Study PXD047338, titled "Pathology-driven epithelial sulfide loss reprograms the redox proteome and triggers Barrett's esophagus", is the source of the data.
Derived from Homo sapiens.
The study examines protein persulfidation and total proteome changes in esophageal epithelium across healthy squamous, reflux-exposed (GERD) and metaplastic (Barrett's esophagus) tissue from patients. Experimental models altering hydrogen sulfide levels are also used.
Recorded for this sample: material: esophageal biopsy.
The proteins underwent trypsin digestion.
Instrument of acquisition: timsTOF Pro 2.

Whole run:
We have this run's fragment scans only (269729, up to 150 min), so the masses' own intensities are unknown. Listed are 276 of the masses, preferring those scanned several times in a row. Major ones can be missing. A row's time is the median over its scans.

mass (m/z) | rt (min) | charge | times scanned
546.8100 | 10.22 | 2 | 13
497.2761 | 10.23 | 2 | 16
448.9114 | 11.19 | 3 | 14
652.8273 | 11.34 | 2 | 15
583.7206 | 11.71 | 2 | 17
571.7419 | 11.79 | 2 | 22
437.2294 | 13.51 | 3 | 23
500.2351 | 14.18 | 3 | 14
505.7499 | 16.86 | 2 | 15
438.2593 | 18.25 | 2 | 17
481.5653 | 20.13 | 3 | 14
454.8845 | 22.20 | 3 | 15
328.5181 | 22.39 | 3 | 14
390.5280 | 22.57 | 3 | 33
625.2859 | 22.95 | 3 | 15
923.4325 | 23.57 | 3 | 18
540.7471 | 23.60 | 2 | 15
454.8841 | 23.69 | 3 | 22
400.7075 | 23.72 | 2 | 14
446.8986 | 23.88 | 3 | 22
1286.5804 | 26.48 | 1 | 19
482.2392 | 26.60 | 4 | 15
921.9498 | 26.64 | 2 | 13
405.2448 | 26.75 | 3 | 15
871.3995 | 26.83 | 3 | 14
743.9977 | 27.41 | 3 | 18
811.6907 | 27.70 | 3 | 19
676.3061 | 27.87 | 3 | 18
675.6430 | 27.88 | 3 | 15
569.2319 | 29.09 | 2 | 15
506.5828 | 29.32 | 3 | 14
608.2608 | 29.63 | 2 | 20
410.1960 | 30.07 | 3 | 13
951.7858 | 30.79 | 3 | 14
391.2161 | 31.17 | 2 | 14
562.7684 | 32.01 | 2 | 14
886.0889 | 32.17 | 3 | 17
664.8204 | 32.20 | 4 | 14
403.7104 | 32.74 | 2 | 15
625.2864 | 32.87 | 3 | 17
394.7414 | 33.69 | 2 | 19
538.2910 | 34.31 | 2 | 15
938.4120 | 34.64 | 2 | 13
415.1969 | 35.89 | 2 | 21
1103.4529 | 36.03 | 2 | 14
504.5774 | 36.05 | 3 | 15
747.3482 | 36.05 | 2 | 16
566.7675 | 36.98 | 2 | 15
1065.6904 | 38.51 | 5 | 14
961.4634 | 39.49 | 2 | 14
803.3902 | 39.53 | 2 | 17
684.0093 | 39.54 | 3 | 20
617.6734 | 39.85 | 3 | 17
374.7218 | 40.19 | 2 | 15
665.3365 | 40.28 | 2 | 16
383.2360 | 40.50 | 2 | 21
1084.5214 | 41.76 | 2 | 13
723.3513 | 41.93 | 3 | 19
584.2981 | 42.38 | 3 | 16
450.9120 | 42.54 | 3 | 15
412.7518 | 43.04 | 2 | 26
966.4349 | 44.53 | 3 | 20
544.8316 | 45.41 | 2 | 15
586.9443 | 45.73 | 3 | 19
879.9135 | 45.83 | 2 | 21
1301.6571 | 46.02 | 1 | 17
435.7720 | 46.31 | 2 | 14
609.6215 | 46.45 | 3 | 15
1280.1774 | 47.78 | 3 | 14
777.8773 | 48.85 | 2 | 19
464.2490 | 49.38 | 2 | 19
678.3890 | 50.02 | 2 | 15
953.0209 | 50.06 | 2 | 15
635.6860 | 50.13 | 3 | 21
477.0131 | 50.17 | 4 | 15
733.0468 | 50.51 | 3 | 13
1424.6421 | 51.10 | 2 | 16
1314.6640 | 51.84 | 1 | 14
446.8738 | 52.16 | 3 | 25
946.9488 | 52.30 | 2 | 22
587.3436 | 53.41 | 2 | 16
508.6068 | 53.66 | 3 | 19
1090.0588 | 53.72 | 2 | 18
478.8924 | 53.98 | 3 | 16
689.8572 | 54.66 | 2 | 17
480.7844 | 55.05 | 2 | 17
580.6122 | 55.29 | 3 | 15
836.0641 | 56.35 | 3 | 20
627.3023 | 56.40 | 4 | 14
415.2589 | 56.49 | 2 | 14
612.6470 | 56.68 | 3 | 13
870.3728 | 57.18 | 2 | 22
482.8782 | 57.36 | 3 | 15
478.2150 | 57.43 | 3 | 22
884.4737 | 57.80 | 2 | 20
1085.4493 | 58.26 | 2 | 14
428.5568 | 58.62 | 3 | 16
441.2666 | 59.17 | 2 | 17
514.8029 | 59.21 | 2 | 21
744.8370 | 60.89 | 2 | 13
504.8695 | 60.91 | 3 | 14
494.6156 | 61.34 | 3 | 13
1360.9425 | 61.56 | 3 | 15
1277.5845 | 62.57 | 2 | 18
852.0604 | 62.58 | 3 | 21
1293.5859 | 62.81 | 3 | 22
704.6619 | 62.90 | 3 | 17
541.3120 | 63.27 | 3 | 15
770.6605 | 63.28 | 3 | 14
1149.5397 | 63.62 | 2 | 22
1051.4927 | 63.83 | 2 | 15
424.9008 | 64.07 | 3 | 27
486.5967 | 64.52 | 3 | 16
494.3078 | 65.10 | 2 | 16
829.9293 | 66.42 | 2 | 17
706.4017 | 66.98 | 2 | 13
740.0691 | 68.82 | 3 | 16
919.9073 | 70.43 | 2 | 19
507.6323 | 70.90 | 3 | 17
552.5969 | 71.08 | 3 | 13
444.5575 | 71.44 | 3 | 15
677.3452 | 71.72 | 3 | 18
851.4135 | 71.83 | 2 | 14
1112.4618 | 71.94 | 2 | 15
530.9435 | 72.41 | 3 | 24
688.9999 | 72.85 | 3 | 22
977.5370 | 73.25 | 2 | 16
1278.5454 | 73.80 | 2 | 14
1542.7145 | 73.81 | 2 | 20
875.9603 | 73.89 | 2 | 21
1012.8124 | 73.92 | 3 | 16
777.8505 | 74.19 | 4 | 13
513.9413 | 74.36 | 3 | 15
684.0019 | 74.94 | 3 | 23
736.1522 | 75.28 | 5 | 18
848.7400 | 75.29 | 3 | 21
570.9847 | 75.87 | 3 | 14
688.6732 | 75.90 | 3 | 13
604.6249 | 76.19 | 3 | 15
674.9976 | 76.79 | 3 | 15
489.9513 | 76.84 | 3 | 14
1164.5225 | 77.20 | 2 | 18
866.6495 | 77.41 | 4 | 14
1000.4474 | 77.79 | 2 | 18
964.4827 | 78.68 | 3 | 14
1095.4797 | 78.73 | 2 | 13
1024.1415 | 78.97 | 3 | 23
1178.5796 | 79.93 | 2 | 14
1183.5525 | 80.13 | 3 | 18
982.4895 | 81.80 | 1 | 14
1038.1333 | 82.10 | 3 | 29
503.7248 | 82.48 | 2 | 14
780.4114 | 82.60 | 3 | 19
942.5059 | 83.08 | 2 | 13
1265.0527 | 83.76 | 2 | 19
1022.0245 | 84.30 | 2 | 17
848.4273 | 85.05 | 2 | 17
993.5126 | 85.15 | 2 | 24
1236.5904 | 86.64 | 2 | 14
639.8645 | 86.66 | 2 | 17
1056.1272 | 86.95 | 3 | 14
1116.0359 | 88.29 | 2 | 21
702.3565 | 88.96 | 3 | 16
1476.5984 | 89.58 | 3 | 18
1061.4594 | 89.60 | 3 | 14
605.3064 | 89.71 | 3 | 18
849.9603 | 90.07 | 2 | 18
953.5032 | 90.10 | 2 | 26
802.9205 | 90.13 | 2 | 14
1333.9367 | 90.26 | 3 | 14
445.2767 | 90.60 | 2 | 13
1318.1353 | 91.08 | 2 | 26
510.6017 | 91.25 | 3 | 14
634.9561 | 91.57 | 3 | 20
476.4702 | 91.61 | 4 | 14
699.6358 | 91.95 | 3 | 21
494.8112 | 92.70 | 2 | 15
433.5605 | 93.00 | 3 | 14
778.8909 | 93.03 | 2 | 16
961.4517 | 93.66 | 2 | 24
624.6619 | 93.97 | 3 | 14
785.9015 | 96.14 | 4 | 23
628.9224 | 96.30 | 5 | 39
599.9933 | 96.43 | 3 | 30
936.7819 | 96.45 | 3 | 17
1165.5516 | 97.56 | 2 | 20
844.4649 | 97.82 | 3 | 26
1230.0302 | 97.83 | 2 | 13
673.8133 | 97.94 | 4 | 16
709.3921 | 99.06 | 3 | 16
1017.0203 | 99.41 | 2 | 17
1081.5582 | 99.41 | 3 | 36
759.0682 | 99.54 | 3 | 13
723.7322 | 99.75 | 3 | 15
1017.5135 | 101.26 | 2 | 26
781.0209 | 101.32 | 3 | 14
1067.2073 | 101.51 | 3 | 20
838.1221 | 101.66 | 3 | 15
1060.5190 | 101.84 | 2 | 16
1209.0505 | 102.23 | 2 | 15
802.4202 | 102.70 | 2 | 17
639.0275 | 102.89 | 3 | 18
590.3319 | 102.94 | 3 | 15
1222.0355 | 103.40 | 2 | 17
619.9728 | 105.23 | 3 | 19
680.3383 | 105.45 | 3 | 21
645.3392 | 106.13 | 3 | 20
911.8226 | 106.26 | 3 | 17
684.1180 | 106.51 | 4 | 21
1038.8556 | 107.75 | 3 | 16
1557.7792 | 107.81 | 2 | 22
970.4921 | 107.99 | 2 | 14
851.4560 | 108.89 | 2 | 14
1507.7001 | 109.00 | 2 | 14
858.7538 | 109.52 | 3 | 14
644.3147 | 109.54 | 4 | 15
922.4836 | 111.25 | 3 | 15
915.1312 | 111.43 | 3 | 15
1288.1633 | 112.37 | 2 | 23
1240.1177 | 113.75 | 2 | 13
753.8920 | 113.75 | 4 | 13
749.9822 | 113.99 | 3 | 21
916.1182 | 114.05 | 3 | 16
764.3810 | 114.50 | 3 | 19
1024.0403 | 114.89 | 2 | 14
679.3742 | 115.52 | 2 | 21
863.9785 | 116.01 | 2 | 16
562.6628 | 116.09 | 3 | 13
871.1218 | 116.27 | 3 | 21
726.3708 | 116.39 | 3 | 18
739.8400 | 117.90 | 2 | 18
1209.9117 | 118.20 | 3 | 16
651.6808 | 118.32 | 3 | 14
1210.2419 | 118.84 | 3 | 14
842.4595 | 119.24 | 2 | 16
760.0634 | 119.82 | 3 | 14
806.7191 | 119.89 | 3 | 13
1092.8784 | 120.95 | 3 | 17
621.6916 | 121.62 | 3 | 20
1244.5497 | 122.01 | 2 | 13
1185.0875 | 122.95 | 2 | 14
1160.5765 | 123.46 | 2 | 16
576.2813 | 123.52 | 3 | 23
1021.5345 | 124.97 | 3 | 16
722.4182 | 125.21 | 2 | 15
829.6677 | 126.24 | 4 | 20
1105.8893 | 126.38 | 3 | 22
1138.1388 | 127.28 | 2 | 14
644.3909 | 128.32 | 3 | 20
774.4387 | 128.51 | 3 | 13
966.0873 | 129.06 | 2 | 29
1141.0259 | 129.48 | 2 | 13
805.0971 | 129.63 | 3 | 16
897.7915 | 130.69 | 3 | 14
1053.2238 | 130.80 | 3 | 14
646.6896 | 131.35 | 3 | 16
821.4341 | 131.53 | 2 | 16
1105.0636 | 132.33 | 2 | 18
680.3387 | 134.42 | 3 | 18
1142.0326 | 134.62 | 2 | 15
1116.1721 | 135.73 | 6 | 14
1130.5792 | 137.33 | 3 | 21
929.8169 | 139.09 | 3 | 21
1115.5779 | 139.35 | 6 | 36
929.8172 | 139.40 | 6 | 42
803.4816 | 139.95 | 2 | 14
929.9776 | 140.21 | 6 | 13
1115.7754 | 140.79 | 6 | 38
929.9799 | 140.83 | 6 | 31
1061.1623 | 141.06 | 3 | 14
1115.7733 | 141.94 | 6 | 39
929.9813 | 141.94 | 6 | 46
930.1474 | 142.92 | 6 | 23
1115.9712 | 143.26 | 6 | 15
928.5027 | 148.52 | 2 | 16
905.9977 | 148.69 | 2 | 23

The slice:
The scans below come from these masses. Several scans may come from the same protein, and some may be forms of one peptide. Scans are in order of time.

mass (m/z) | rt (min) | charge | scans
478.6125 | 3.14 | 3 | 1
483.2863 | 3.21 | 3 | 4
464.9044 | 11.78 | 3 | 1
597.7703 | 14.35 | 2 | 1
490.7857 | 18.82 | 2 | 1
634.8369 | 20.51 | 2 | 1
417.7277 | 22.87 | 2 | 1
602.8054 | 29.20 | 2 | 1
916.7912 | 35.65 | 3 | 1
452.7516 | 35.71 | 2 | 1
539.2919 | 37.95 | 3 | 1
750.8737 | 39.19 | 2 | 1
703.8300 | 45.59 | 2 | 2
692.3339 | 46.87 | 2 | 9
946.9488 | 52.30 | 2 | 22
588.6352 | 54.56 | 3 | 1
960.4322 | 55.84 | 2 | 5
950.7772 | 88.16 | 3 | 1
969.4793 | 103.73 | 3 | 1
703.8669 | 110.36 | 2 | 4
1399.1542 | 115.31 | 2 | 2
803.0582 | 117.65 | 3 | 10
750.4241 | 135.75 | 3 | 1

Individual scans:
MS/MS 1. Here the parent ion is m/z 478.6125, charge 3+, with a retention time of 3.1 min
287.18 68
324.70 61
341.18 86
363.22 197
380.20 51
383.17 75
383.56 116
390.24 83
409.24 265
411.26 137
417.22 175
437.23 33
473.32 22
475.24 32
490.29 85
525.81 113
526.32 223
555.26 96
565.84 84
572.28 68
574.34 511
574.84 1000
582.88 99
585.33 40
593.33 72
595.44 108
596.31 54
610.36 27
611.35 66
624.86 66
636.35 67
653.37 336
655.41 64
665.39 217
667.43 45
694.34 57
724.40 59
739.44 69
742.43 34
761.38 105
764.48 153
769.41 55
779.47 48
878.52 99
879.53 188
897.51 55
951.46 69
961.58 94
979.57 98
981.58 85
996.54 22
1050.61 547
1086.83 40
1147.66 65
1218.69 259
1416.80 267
Interpreted peaks: 409.24 y3 +PHR, 764.48 y6 +VKK, 411.26 y7^2 +G, 878.52 y8 +G, 979.57 y9 +T, 490.29 y9^2, 1050.61 y10 +A, 525.81 y10^2, 1147.66 y11 +P, 574.34 y11^2, 1218.69 y12 +A, 653.37 y13^2 +S, 769.41 b9, 897.51 b10 +K, 324.70 y5-NH3^2, 961.58 y9-H2O, 596.31 b7-NH3, 341.18 int APAT
Best match: KSAPATGGVKKPHR
Probability correct: 0.99

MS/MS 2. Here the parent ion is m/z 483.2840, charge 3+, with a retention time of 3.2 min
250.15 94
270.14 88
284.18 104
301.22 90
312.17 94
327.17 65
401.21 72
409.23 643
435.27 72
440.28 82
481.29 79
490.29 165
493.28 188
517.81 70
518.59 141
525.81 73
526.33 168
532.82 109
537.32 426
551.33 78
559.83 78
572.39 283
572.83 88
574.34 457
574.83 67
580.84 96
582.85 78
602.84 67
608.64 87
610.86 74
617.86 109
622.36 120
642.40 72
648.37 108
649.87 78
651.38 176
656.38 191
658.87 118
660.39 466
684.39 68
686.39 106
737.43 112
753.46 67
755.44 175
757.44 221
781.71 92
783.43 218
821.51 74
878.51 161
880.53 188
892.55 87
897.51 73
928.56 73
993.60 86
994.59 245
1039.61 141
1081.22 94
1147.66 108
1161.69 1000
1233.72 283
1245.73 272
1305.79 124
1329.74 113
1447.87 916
Interpreted peaks: 312.17 y2 +HR, 409.23 y3 +P, 537.32 y4 +K, 821.51 y7 +GVK, 878.51 y8 +G, 490.29 y9^2 +T, 525.81 y10^2 +A, 1147.66 y11 +P, 574.34 y11^2, 783.43 b9, 1039.61 b11 +KK, 481.29 y9-H2O^2, 559.83 b12-H2O^2
Best match: K(me)SAPATGGVKKPHR
Probability correct: 0.40

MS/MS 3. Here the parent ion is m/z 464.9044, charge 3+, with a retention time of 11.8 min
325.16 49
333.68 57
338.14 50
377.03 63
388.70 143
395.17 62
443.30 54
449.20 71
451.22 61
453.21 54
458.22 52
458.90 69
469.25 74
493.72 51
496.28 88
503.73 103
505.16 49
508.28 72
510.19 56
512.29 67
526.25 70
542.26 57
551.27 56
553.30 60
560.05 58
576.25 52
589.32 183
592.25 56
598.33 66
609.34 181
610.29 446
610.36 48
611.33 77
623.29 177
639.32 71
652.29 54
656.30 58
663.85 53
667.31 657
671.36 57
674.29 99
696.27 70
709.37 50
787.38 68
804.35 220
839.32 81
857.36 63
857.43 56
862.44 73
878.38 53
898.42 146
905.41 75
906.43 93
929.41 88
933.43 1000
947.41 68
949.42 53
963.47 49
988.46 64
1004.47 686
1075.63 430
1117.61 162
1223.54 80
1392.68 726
Interpreted peaks: 589.32 y5, 898.42 y8 +DGH, 610.29 b6, 667.31 b7 +G, 933.43 b9 +HE, 1004.47 b10 +A, 493.72 b10-H2O^2, 639.32 a7, 905.41 a9, 458.90 prec-H2O^3, 1392.68 prec, 338.14 int HEA, 395.17 int GHEA
Best match: RGPPSDGHEALEK
Probability correct: 0.90

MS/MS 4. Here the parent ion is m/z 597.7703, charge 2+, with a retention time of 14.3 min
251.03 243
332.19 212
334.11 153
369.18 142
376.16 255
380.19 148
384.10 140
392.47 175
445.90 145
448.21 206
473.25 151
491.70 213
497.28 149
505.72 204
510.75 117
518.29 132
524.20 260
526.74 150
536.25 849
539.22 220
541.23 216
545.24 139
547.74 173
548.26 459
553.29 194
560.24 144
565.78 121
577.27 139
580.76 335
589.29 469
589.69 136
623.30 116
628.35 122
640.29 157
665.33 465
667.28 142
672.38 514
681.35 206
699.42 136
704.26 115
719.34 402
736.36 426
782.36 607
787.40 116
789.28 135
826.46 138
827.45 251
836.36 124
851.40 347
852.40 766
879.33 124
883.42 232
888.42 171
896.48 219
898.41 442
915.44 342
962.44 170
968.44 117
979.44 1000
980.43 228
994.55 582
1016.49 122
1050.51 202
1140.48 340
Interpreted peaks: 518.29 y4, 665.33 y5 +M(ox), 736.36 y6 +A, 851.40 y7 +D, 979.44 y8 +Q, 719.34 y6-NH3, 915.44 y8-CH4SO, 565.78 prec-CH4SO^2
Best match: TNQDAM(ox)ETLR
Probability correct: 0.99

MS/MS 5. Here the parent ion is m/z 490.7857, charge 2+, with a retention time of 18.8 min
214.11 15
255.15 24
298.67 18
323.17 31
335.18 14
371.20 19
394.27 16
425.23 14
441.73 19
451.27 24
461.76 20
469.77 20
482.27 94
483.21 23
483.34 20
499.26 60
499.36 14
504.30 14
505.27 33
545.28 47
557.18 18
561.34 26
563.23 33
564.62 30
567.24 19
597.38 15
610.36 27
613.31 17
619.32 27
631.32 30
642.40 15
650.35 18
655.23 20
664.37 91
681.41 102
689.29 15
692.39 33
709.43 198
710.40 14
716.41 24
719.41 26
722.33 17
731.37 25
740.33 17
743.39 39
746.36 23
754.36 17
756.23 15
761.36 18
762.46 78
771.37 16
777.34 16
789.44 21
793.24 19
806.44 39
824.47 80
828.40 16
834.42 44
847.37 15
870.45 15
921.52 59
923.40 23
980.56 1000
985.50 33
Interpreted peaks: 610.36 y5, 709.43 y6 +V, 824.47 y7 +D, 371.20 b3 +RDV, 499.26 b4 +Q, 806.44 b7 +PLP, 255.15 y2-NH3, 789.44 b7-NH3, 482.27 prec-NH3^2, 980.56 prec
Best match: RDVQPLPR
Probability correct: 0.99

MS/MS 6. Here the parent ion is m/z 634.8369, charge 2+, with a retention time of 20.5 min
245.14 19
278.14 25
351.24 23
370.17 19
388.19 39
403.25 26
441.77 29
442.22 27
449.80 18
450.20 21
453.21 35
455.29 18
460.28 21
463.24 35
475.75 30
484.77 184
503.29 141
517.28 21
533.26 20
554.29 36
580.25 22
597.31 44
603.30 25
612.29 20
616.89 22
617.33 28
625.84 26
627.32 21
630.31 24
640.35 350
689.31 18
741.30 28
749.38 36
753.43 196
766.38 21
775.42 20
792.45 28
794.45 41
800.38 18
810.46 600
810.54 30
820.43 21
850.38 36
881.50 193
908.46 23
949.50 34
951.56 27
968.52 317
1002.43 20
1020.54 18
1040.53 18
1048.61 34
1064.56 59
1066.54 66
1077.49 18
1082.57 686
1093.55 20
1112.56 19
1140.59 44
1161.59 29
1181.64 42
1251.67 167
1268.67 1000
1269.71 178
Interpreted peaks: 503.29 y4, 640.35 y5 +H, 753.43 y6 +L, 810.46 y7 +G, 881.50 y8 +A, 968.52 y9 +S, 484.77 y9^2, 1082.57 y10 +N, 1181.64 y11 +V, 388.19 b4, 766.38 b8, 792.45 y7-H2O, 1064.56 y10-H2O, 370.17 b4-H2O, 612.29 b7-NH3, 625.84 prec-H2O^2, 1268.67 prec
Best match: SVNSAGLHTVQR
Probability correct: 0.99

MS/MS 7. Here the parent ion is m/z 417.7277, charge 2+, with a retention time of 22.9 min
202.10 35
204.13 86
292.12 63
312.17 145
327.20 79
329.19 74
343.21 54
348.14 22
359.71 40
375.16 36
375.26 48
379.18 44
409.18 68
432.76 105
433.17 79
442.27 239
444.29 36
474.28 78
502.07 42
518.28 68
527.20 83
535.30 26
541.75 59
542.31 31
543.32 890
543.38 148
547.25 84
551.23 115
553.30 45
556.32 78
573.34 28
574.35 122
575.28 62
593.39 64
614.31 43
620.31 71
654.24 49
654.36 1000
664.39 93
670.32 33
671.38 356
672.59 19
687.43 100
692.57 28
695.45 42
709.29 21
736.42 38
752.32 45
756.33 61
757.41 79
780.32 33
Interpreted peaks: 329.19 y3 +PGR, 442.27 y4 +L, 543.32 y5 +T, 671.38 y6 +Q, 292.12 b2 +YQ, 375.16 b3-H2O
Best match: YQTLPGR
Probability correct: 0.95

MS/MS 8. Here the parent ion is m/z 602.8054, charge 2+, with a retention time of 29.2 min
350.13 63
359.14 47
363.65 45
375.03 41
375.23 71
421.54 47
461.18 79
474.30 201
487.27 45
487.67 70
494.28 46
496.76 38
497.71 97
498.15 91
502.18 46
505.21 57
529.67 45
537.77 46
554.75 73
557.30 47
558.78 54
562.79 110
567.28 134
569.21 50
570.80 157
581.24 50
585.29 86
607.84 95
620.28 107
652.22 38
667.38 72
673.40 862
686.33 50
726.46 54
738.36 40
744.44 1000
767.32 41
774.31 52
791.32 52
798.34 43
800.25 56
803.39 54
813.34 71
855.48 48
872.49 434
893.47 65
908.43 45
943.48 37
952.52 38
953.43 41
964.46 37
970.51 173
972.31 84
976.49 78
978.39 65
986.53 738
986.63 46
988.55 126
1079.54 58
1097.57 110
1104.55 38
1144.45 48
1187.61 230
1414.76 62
Interpreted peaks: 375.23 y3 +LSR, 474.30 y4 +V, 673.40 y6 +AQ, 744.44 y7 +A, 872.49 y8 +Q, 986.53 y9 +N, 567.28 y10^2 +M(ox), 461.18 b4, 558.78 y10-NH3^2, 813.34 b8-NH3, 570.80 prec-CH4SO^2
Best match: AM(ox)NQAAQVLSR
Probability correct: 0.99

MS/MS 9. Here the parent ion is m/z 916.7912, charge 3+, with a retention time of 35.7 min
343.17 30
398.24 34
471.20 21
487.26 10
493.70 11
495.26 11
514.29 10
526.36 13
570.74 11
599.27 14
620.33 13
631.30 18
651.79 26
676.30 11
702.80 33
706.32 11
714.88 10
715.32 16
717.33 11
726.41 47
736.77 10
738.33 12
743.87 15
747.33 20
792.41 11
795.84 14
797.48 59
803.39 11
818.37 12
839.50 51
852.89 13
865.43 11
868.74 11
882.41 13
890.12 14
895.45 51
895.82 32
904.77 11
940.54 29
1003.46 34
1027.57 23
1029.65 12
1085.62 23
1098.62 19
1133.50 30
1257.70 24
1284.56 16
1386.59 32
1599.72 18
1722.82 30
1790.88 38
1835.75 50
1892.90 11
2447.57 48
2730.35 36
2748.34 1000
Interpreted peaks: 398.24 y4, 726.41 y7 +EAK, 839.50 y8 +L, 940.54 y9 +T, 1027.57 y10 +S, 514.29 y10^2, 1098.62 y11 +A, 714.88 y15^2, 1003.46 b9, 620.33 y13-NH3^2, 651.79 b12-H2O^2, 702.80 b13-NH3^2, 738.33 b14-NH3^2, 852.89 b17-NH3^2, 895.45 prec-CH4SO^3, 2748.34 prec
Best match: NQRPSSM(ox)VSETSTAGTASTLEAKPGPK
Probability correct: 0.90

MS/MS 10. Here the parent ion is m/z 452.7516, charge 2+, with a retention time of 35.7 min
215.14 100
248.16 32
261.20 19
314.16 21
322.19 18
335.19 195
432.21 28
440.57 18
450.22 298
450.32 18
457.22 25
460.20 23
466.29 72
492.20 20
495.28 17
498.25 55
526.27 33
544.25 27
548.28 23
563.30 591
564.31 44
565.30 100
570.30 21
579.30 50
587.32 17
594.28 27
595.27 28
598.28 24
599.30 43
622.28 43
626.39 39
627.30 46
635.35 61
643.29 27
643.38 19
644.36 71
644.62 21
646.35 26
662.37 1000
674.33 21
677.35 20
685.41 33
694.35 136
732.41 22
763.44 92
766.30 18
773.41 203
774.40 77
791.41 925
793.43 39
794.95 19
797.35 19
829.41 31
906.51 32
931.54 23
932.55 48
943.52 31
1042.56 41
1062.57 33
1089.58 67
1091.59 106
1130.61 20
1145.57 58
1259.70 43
Interpreted peaks: 248.16 y2 +TK, 335.19 y3 +S, 450.22 y4 +D, 563.30 y5 +L, 662.37 y6 +V, 791.41 y7 +E, 432.21 y4-H2O, 644.36 y6-H2O, 773.41 y7-H2O, 215.14 a2
Best match: LEVLDSTK
Probability correct: 0.99

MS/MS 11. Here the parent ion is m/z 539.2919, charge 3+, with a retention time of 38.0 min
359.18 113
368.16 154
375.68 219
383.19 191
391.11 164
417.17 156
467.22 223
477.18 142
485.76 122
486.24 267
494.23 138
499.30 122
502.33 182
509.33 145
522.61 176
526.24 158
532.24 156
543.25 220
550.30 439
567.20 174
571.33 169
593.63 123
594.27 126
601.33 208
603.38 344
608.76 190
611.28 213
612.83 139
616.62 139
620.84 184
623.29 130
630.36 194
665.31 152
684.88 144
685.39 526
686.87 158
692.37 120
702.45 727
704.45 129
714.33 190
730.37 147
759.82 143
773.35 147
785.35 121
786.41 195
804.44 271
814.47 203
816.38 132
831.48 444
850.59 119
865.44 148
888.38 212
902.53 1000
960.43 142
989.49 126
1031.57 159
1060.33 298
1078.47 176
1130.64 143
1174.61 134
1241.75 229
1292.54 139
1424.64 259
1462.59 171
Interpreted peaks: 502.33 y4, 603.38 y5 +T, 702.45 y6 +V, 831.48 y7 +E, 902.53 y8 +A, 1031.57 y9 +E, 1130.64 y10 +V, 486.24 b4, 714.33 b6 +VE, 814.47 y7-NH3, 684.88 y12-H2O^2
Best match: TQQQVEAEVTNIKK
Probability correct: 0.99

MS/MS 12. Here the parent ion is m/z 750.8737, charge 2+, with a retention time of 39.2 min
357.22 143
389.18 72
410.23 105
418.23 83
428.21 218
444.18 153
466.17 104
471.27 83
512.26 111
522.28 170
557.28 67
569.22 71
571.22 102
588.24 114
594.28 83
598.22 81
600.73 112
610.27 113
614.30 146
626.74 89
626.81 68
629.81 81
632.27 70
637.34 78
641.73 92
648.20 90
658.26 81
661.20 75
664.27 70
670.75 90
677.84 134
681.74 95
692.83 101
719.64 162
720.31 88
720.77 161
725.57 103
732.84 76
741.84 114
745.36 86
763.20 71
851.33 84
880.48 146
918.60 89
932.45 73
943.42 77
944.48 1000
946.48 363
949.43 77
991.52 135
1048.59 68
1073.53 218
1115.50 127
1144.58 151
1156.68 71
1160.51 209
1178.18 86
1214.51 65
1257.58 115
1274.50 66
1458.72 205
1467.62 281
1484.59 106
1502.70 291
Interpreted peaks: 944.48 y8, 1073.53 y9 +E, 1144.58 y10 +A, 629.81 y11^2 +N, 428.21 b4, 1257.58 b11, 880.48 y8-CH4SO, 677.84 y12-NH3^2, 588.24 int PSQM(ox)Q
Best match: ELNAEPSQM(ox)QIPK
Probability correct: 0.90

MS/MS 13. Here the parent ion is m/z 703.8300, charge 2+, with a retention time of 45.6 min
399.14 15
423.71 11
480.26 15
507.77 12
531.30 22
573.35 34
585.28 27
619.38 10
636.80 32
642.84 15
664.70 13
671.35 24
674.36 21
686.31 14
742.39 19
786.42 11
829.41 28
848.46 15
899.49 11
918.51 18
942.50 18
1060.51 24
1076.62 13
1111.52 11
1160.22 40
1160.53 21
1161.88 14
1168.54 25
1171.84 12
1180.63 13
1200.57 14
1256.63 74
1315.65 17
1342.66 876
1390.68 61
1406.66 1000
Interpreted peaks: 573.35 y4, 480.26 y8^2, 671.35 y5-NH3, 742.39 y6-NH3, 829.41 y7-NH3, 942.50 y8-NH3, 1200.57 y10-NH3, 1168.54 b10-CH4SO, 1406.66 prec
Best match: (ac)-M(ox)EELSADEIRR
Probability correct: 0.60

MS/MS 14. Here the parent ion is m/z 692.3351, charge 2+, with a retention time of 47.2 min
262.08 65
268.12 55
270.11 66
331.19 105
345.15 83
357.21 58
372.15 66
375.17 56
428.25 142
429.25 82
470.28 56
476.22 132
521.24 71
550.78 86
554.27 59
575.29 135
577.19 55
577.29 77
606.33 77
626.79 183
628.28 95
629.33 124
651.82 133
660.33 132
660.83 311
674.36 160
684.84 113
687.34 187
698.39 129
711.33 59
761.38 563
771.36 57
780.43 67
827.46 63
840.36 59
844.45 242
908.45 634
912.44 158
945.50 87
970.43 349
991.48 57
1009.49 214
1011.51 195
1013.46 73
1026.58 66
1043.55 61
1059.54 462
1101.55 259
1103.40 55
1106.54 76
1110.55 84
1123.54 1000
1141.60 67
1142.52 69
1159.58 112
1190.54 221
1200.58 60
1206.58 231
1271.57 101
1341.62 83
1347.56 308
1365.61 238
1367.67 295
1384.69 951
Interpreted peaks: 331.19 y3 +SPK, 428.25 y4 +P, 575.29 y5 +M(ox), 674.36 y6 +V, 761.38 y7 +S, 908.45 y8 +F, 1009.49 y9 +T, 1123.54 y10 +N, 375.17 b3 +IM(ox)N, 476.22 b4 +T, 844.45 y8-CH4SO, 945.50 y9-CH4SO, 991.48 y9-H2O, 1059.54 y10-CH4SO, 1206.58 y11-CH4SO, 626.79 y11-H2O^2, 660.33 prec-CH4SO^2
Best match: IM(ox)NTFSVM(ox)PSPK
Probability correct: 0.99

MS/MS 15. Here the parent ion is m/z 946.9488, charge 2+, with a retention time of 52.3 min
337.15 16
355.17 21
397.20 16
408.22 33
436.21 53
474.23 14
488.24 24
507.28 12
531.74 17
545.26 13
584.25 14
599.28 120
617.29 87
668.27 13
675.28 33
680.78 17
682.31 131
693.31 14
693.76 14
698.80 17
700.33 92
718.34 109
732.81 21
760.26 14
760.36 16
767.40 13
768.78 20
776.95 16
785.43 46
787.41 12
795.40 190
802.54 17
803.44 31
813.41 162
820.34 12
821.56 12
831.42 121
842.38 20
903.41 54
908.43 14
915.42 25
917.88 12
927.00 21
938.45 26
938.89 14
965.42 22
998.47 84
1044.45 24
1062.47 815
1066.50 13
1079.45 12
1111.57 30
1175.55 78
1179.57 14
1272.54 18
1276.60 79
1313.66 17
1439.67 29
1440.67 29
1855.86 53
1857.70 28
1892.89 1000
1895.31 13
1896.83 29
Interpreted peaks: 965.42 y8, 1062.47 y9 +P, 531.74 y9^2, 1175.55 y10 +L, 1276.60 y11 +T, 1439.67 y12 +Y, 617.29 b5, 718.34 b6 +T, 831.42 b7 +L, 998.47 y9-CH4SO, 1044.45 y9-H2O, 337.15 b3-H2O, 436.21 b4-H2O, 599.28 b5-H2O, 700.33 b6-H2O, 813.41 b7-H2O, 1892.89 prec, 1440.67 y12 isotope
Best match: EPQVYTLPPSQEEM(ox)TK
Probability correct: 0.90

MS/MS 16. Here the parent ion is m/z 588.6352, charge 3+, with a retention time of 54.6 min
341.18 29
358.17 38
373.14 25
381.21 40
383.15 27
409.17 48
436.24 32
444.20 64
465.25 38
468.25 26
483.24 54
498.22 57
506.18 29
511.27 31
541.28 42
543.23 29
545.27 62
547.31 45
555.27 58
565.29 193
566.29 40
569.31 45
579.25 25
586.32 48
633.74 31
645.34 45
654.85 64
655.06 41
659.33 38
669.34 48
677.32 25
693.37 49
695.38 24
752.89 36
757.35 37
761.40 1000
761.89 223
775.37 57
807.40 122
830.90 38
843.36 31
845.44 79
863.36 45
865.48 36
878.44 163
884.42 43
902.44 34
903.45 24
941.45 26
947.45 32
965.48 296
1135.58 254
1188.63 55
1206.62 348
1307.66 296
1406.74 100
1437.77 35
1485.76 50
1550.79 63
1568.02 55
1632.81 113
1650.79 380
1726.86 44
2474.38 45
Interpreted peaks: 436.24 y3 +NFR, 693.37 y5 +KE, 807.40 y6 +N, 878.44 y7 +A, 965.48 y8 +S, 483.24 y8^2, 1135.58 y10 +GL, 1206.62 y11 +A, 1307.66 y12 +T, 1406.74 y13 +V, 761.40 y14^2 +D, 1650.79 y15 +E, 358.17 b3 +IED, 1188.63 y11-H2O, 645.34 y12-H2O^2, 1632.81 y15-H2O
Best match: IEDVTAGLSANKENFR
Probability correct: 0.99
Likely interfering peptide: VPEQGYTKVPVPGYTK (3+, m/z 588.32): 468.25 y4, 565.29 y5, 903.45 b8, 1437.77 y13

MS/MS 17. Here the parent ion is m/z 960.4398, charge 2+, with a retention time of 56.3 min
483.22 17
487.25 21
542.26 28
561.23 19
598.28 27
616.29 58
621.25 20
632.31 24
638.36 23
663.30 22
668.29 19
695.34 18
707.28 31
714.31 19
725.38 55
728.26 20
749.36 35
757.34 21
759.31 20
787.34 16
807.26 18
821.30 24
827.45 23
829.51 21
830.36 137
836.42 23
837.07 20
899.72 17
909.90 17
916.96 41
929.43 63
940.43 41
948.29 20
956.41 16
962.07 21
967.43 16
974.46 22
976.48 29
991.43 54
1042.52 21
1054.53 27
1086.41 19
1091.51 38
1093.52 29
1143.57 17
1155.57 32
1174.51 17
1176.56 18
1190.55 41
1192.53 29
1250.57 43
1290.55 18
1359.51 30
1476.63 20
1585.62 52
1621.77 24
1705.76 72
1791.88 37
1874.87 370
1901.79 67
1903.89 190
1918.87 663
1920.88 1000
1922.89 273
Interpreted peaks: 830.36 y6, 929.43 y7 +V, 1042.52 y8 +L, 1143.57 y9 +T, 991.43 b9, 759.31 b7-H2O
Best match: ALDSDM(ox)QTLVYENYNK
Probability correct: 0.90

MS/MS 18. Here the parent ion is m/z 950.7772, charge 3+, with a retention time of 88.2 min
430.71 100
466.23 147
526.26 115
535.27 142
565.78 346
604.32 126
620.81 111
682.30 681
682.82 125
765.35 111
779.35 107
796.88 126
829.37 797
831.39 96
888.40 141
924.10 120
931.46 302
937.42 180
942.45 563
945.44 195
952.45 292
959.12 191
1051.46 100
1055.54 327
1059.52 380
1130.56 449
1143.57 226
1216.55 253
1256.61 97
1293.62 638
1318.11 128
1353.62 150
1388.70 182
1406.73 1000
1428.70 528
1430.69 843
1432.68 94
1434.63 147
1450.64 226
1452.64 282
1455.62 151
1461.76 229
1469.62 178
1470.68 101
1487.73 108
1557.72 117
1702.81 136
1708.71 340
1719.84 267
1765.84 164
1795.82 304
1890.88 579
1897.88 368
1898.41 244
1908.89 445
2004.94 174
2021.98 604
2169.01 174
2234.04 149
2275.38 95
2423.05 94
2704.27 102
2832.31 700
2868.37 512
Interpreted peaks: 535.27 y5, 682.30 y6 +M(ox), 829.37 y7 +F, 942.45 y8 +L, 1055.54 y9 +L, 1256.61 y11 +NS, 1557.72 y14 +ADD, 779.35 y14^2, 430.71 b7^2, 931.46 b8 +A, 466.23 b8^2, 1059.52 b9 +Q, 1130.56 b10 +A, 565.78 b10^2, 1293.62 b11 +Y, 682.82 b12^2 +A, 1795.82 b16, 1908.89 b17 +L, 2021.98 b18 +L, 2169.01 b19 +F, 1353.62 y12-H2O, 1469.62 y13-NH3, 1051.46 y19-H2O^2, 1890.88 b17-H2O, 2004.94 b18-NH3
Best match: RAVEFQEAQAYADDNSLLFM(ox)ETSAK
Probability correct: 0.99

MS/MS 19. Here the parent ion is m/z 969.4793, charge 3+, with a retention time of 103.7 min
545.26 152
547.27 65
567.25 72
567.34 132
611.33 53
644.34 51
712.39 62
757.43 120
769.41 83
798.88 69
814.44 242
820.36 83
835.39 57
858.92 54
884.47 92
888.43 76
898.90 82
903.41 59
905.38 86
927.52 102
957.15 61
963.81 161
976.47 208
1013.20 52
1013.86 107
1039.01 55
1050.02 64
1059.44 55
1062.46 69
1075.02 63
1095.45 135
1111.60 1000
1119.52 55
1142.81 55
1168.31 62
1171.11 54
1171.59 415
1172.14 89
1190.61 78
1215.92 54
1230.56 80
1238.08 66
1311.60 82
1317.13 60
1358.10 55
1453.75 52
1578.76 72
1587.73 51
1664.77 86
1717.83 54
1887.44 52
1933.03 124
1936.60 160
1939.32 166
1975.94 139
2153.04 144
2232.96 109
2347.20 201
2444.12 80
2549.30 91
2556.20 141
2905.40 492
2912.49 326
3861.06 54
Interpreted peaks: 545.26 y5, 644.34 y6 +V, 757.43 y7 +L, 814.44 y8 +G, 927.52 y9 +L, 1111.60 y11 +PS, 858.92 y17^2, 1171.11 y23^2, 976.47 b9, 1190.61 b11 +TL, 611.33 y12-H2O^2, 963.81 prec-NH3^3
Best match: SYVSEPELATLSGDM(ox)AQPSLGLVGPESR
Probability correct: 0.90

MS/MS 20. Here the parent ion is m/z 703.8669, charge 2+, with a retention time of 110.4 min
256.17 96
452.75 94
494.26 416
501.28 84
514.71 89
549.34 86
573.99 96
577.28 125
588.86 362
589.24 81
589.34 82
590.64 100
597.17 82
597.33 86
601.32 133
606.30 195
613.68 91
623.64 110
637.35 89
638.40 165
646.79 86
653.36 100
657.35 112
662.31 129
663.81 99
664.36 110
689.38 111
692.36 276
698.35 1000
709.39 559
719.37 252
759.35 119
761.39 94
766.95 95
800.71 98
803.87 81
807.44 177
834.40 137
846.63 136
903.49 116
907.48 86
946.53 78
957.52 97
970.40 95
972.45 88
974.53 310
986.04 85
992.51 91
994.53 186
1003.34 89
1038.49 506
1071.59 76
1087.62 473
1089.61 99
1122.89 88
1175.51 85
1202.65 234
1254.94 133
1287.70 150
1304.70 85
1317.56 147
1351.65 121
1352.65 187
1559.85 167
Interpreted peaks: 698.35 y6, 1038.49 y9 +PEN, 256.17 b3 +LAA, 709.39 b7, 903.49 b9 +PP, 974.53 b10 +A, 1087.62 b11 +I, 1202.65 b12 +D, 692.36 b7-NH3, 957.52 b10-NH3, 494.26 int PPAID
Best match: LAALPENPPAIDW
Probability correct: 0.99

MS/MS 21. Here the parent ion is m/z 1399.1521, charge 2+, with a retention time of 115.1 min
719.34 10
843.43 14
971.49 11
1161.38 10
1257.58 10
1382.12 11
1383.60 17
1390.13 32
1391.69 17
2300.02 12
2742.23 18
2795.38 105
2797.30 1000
Interpreted peaks: 719.34 y6, 843.43 b7, 971.49 b8 +Q, 1390.13 prec-H2O^2, 2797.30 prec
Best match: QTVSQWLQTLSGM(ox)SASDELDDSQVR
Probability correct: 0.60

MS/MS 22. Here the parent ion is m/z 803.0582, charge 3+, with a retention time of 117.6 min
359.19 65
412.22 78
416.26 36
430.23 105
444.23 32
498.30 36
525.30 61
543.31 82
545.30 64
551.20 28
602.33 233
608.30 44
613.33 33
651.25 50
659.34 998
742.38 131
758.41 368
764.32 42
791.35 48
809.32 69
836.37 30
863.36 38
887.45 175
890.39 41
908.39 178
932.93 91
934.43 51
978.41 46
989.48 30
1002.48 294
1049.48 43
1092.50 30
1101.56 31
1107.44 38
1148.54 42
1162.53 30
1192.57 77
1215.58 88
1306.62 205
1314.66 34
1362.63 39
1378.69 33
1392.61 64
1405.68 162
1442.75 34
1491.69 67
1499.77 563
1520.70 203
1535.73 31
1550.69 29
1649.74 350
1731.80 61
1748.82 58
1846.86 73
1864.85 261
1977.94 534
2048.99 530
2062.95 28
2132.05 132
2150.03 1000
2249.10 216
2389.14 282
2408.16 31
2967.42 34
Interpreted peaks: no ion series assigned
Best match: unidentified

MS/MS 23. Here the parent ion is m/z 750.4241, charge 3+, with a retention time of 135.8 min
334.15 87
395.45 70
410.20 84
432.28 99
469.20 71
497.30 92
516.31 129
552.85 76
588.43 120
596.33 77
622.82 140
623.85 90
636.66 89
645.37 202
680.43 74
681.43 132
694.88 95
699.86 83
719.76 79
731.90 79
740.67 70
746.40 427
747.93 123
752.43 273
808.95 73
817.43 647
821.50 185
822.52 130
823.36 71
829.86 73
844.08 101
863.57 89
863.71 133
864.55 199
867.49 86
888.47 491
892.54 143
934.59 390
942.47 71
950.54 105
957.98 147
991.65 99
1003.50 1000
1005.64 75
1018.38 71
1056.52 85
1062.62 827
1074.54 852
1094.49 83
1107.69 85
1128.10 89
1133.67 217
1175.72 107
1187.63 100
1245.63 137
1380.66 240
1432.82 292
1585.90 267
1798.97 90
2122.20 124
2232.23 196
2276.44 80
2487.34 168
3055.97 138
Interpreted peaks: 516.31 y4, 746.40 y6 +TE, 817.43 y7 +A, 888.47 y8 +A, 1003.50 y9 +D, 1074.54 y10 +A, 1187.63 y11 +L, 622.82 y12^2 +G, 432.28 b9^2, 934.59 b10 +A, 1005.64 b11 +A, 1062.62 b12 +G, 1175.72 b13 +L, 1432.82 b16 +ADA, 752.43 b17^2 +A, 867.49 b19^2 +TE, 1056.52 y10-H2O
Best match: LRAPGALLAAAGLADAATEIVER
Probability correct: 0.90

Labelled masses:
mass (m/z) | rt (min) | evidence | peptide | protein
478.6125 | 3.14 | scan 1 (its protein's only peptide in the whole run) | KSAPATGGVKKPHR | H3C1 (or a close relative) (rests on one peptide)
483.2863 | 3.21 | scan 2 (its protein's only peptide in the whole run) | K(me)SAPATGGVKKPHR (only a guess) | H3C1 (or a close relative), if the peptide is right (rests on one peptide)
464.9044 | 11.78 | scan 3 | RGPPSDGHEALEK | TRIOBP
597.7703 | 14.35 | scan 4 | TNQDAM(ox)ETLR | PARD3
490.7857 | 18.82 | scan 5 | RDVQPLPR | SOWAHC
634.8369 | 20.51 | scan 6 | SVNSAGLHTVQR | PARD3
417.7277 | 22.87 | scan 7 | YQTLPGR | PLEKHA7
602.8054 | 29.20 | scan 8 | AM(ox)NQAAQVLSR | PLEKHA7
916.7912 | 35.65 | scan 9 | NQRPSSM(ox)VSETSTAGTASTLEAKPGPK | PLEKHA7
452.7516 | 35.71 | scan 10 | LEVLDSTK | UQCRFS1 (or a close relative)
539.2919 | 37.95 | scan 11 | TQQQVEAEVTNIKK | COPS7B
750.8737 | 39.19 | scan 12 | ELNAEPSQM(ox)QIPK | PARD3
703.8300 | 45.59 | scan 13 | (ac)-M(ox)EELSADEIRR (uncertain) | UBE4B, if the peptide is right
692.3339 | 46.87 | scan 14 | IM(ox)NTFSVM(ox)PSPK | TUBB2A (or a close relative)
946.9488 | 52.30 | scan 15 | EPQVYTLPPSQEEM(ox)TK | IGHG4
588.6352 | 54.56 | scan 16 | IEDVTAGLSANKENFR | PLEKHA7
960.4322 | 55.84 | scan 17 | ALDSDM(ox)QTLVYENYNK | VPS51
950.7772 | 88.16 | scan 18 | RAVEFQEAQAYADDNSLLFM(ox)ETSAK | RAB5C
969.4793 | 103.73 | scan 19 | SYVSEPELATLSGDM(ox)AQPSLGLVGPESR | PLEKHA7
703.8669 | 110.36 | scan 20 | LAALPENPPAIDW | ATP5PD
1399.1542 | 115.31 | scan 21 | QTVSQWLQTLSGM(ox)SASDELDDSQVR (uncertain) | VPS28, if the peptide is right
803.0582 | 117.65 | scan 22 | unlabelled | -
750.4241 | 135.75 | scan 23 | LRAPGALLAAAGLADAATEIVER | VPS51

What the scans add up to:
- Scans 4, 6 and 12: 3 peptides of Partitioning defective 3 homolog (PARD3, Q8TEW0). These scans cover residues 393-404, 555-567 and 654-663 of its 1356 residues.
- Scans 7, 8, 9, 16 and 19: 5 peptides of Pleckstrin homology domain-containing family A member 7 (PLEKHA7, Q6IQ23). These scans cover residues 113-139, 276-286, 815-830 and 983-1017 of its 1121 residues.
- Scans 17 and 23: 2 peptides of Vacuolar protein sorting-associated protein 51 homolog (VPS51, Q9UID3). These scans cover residues 99-114 and 379-401 of its 782 residues.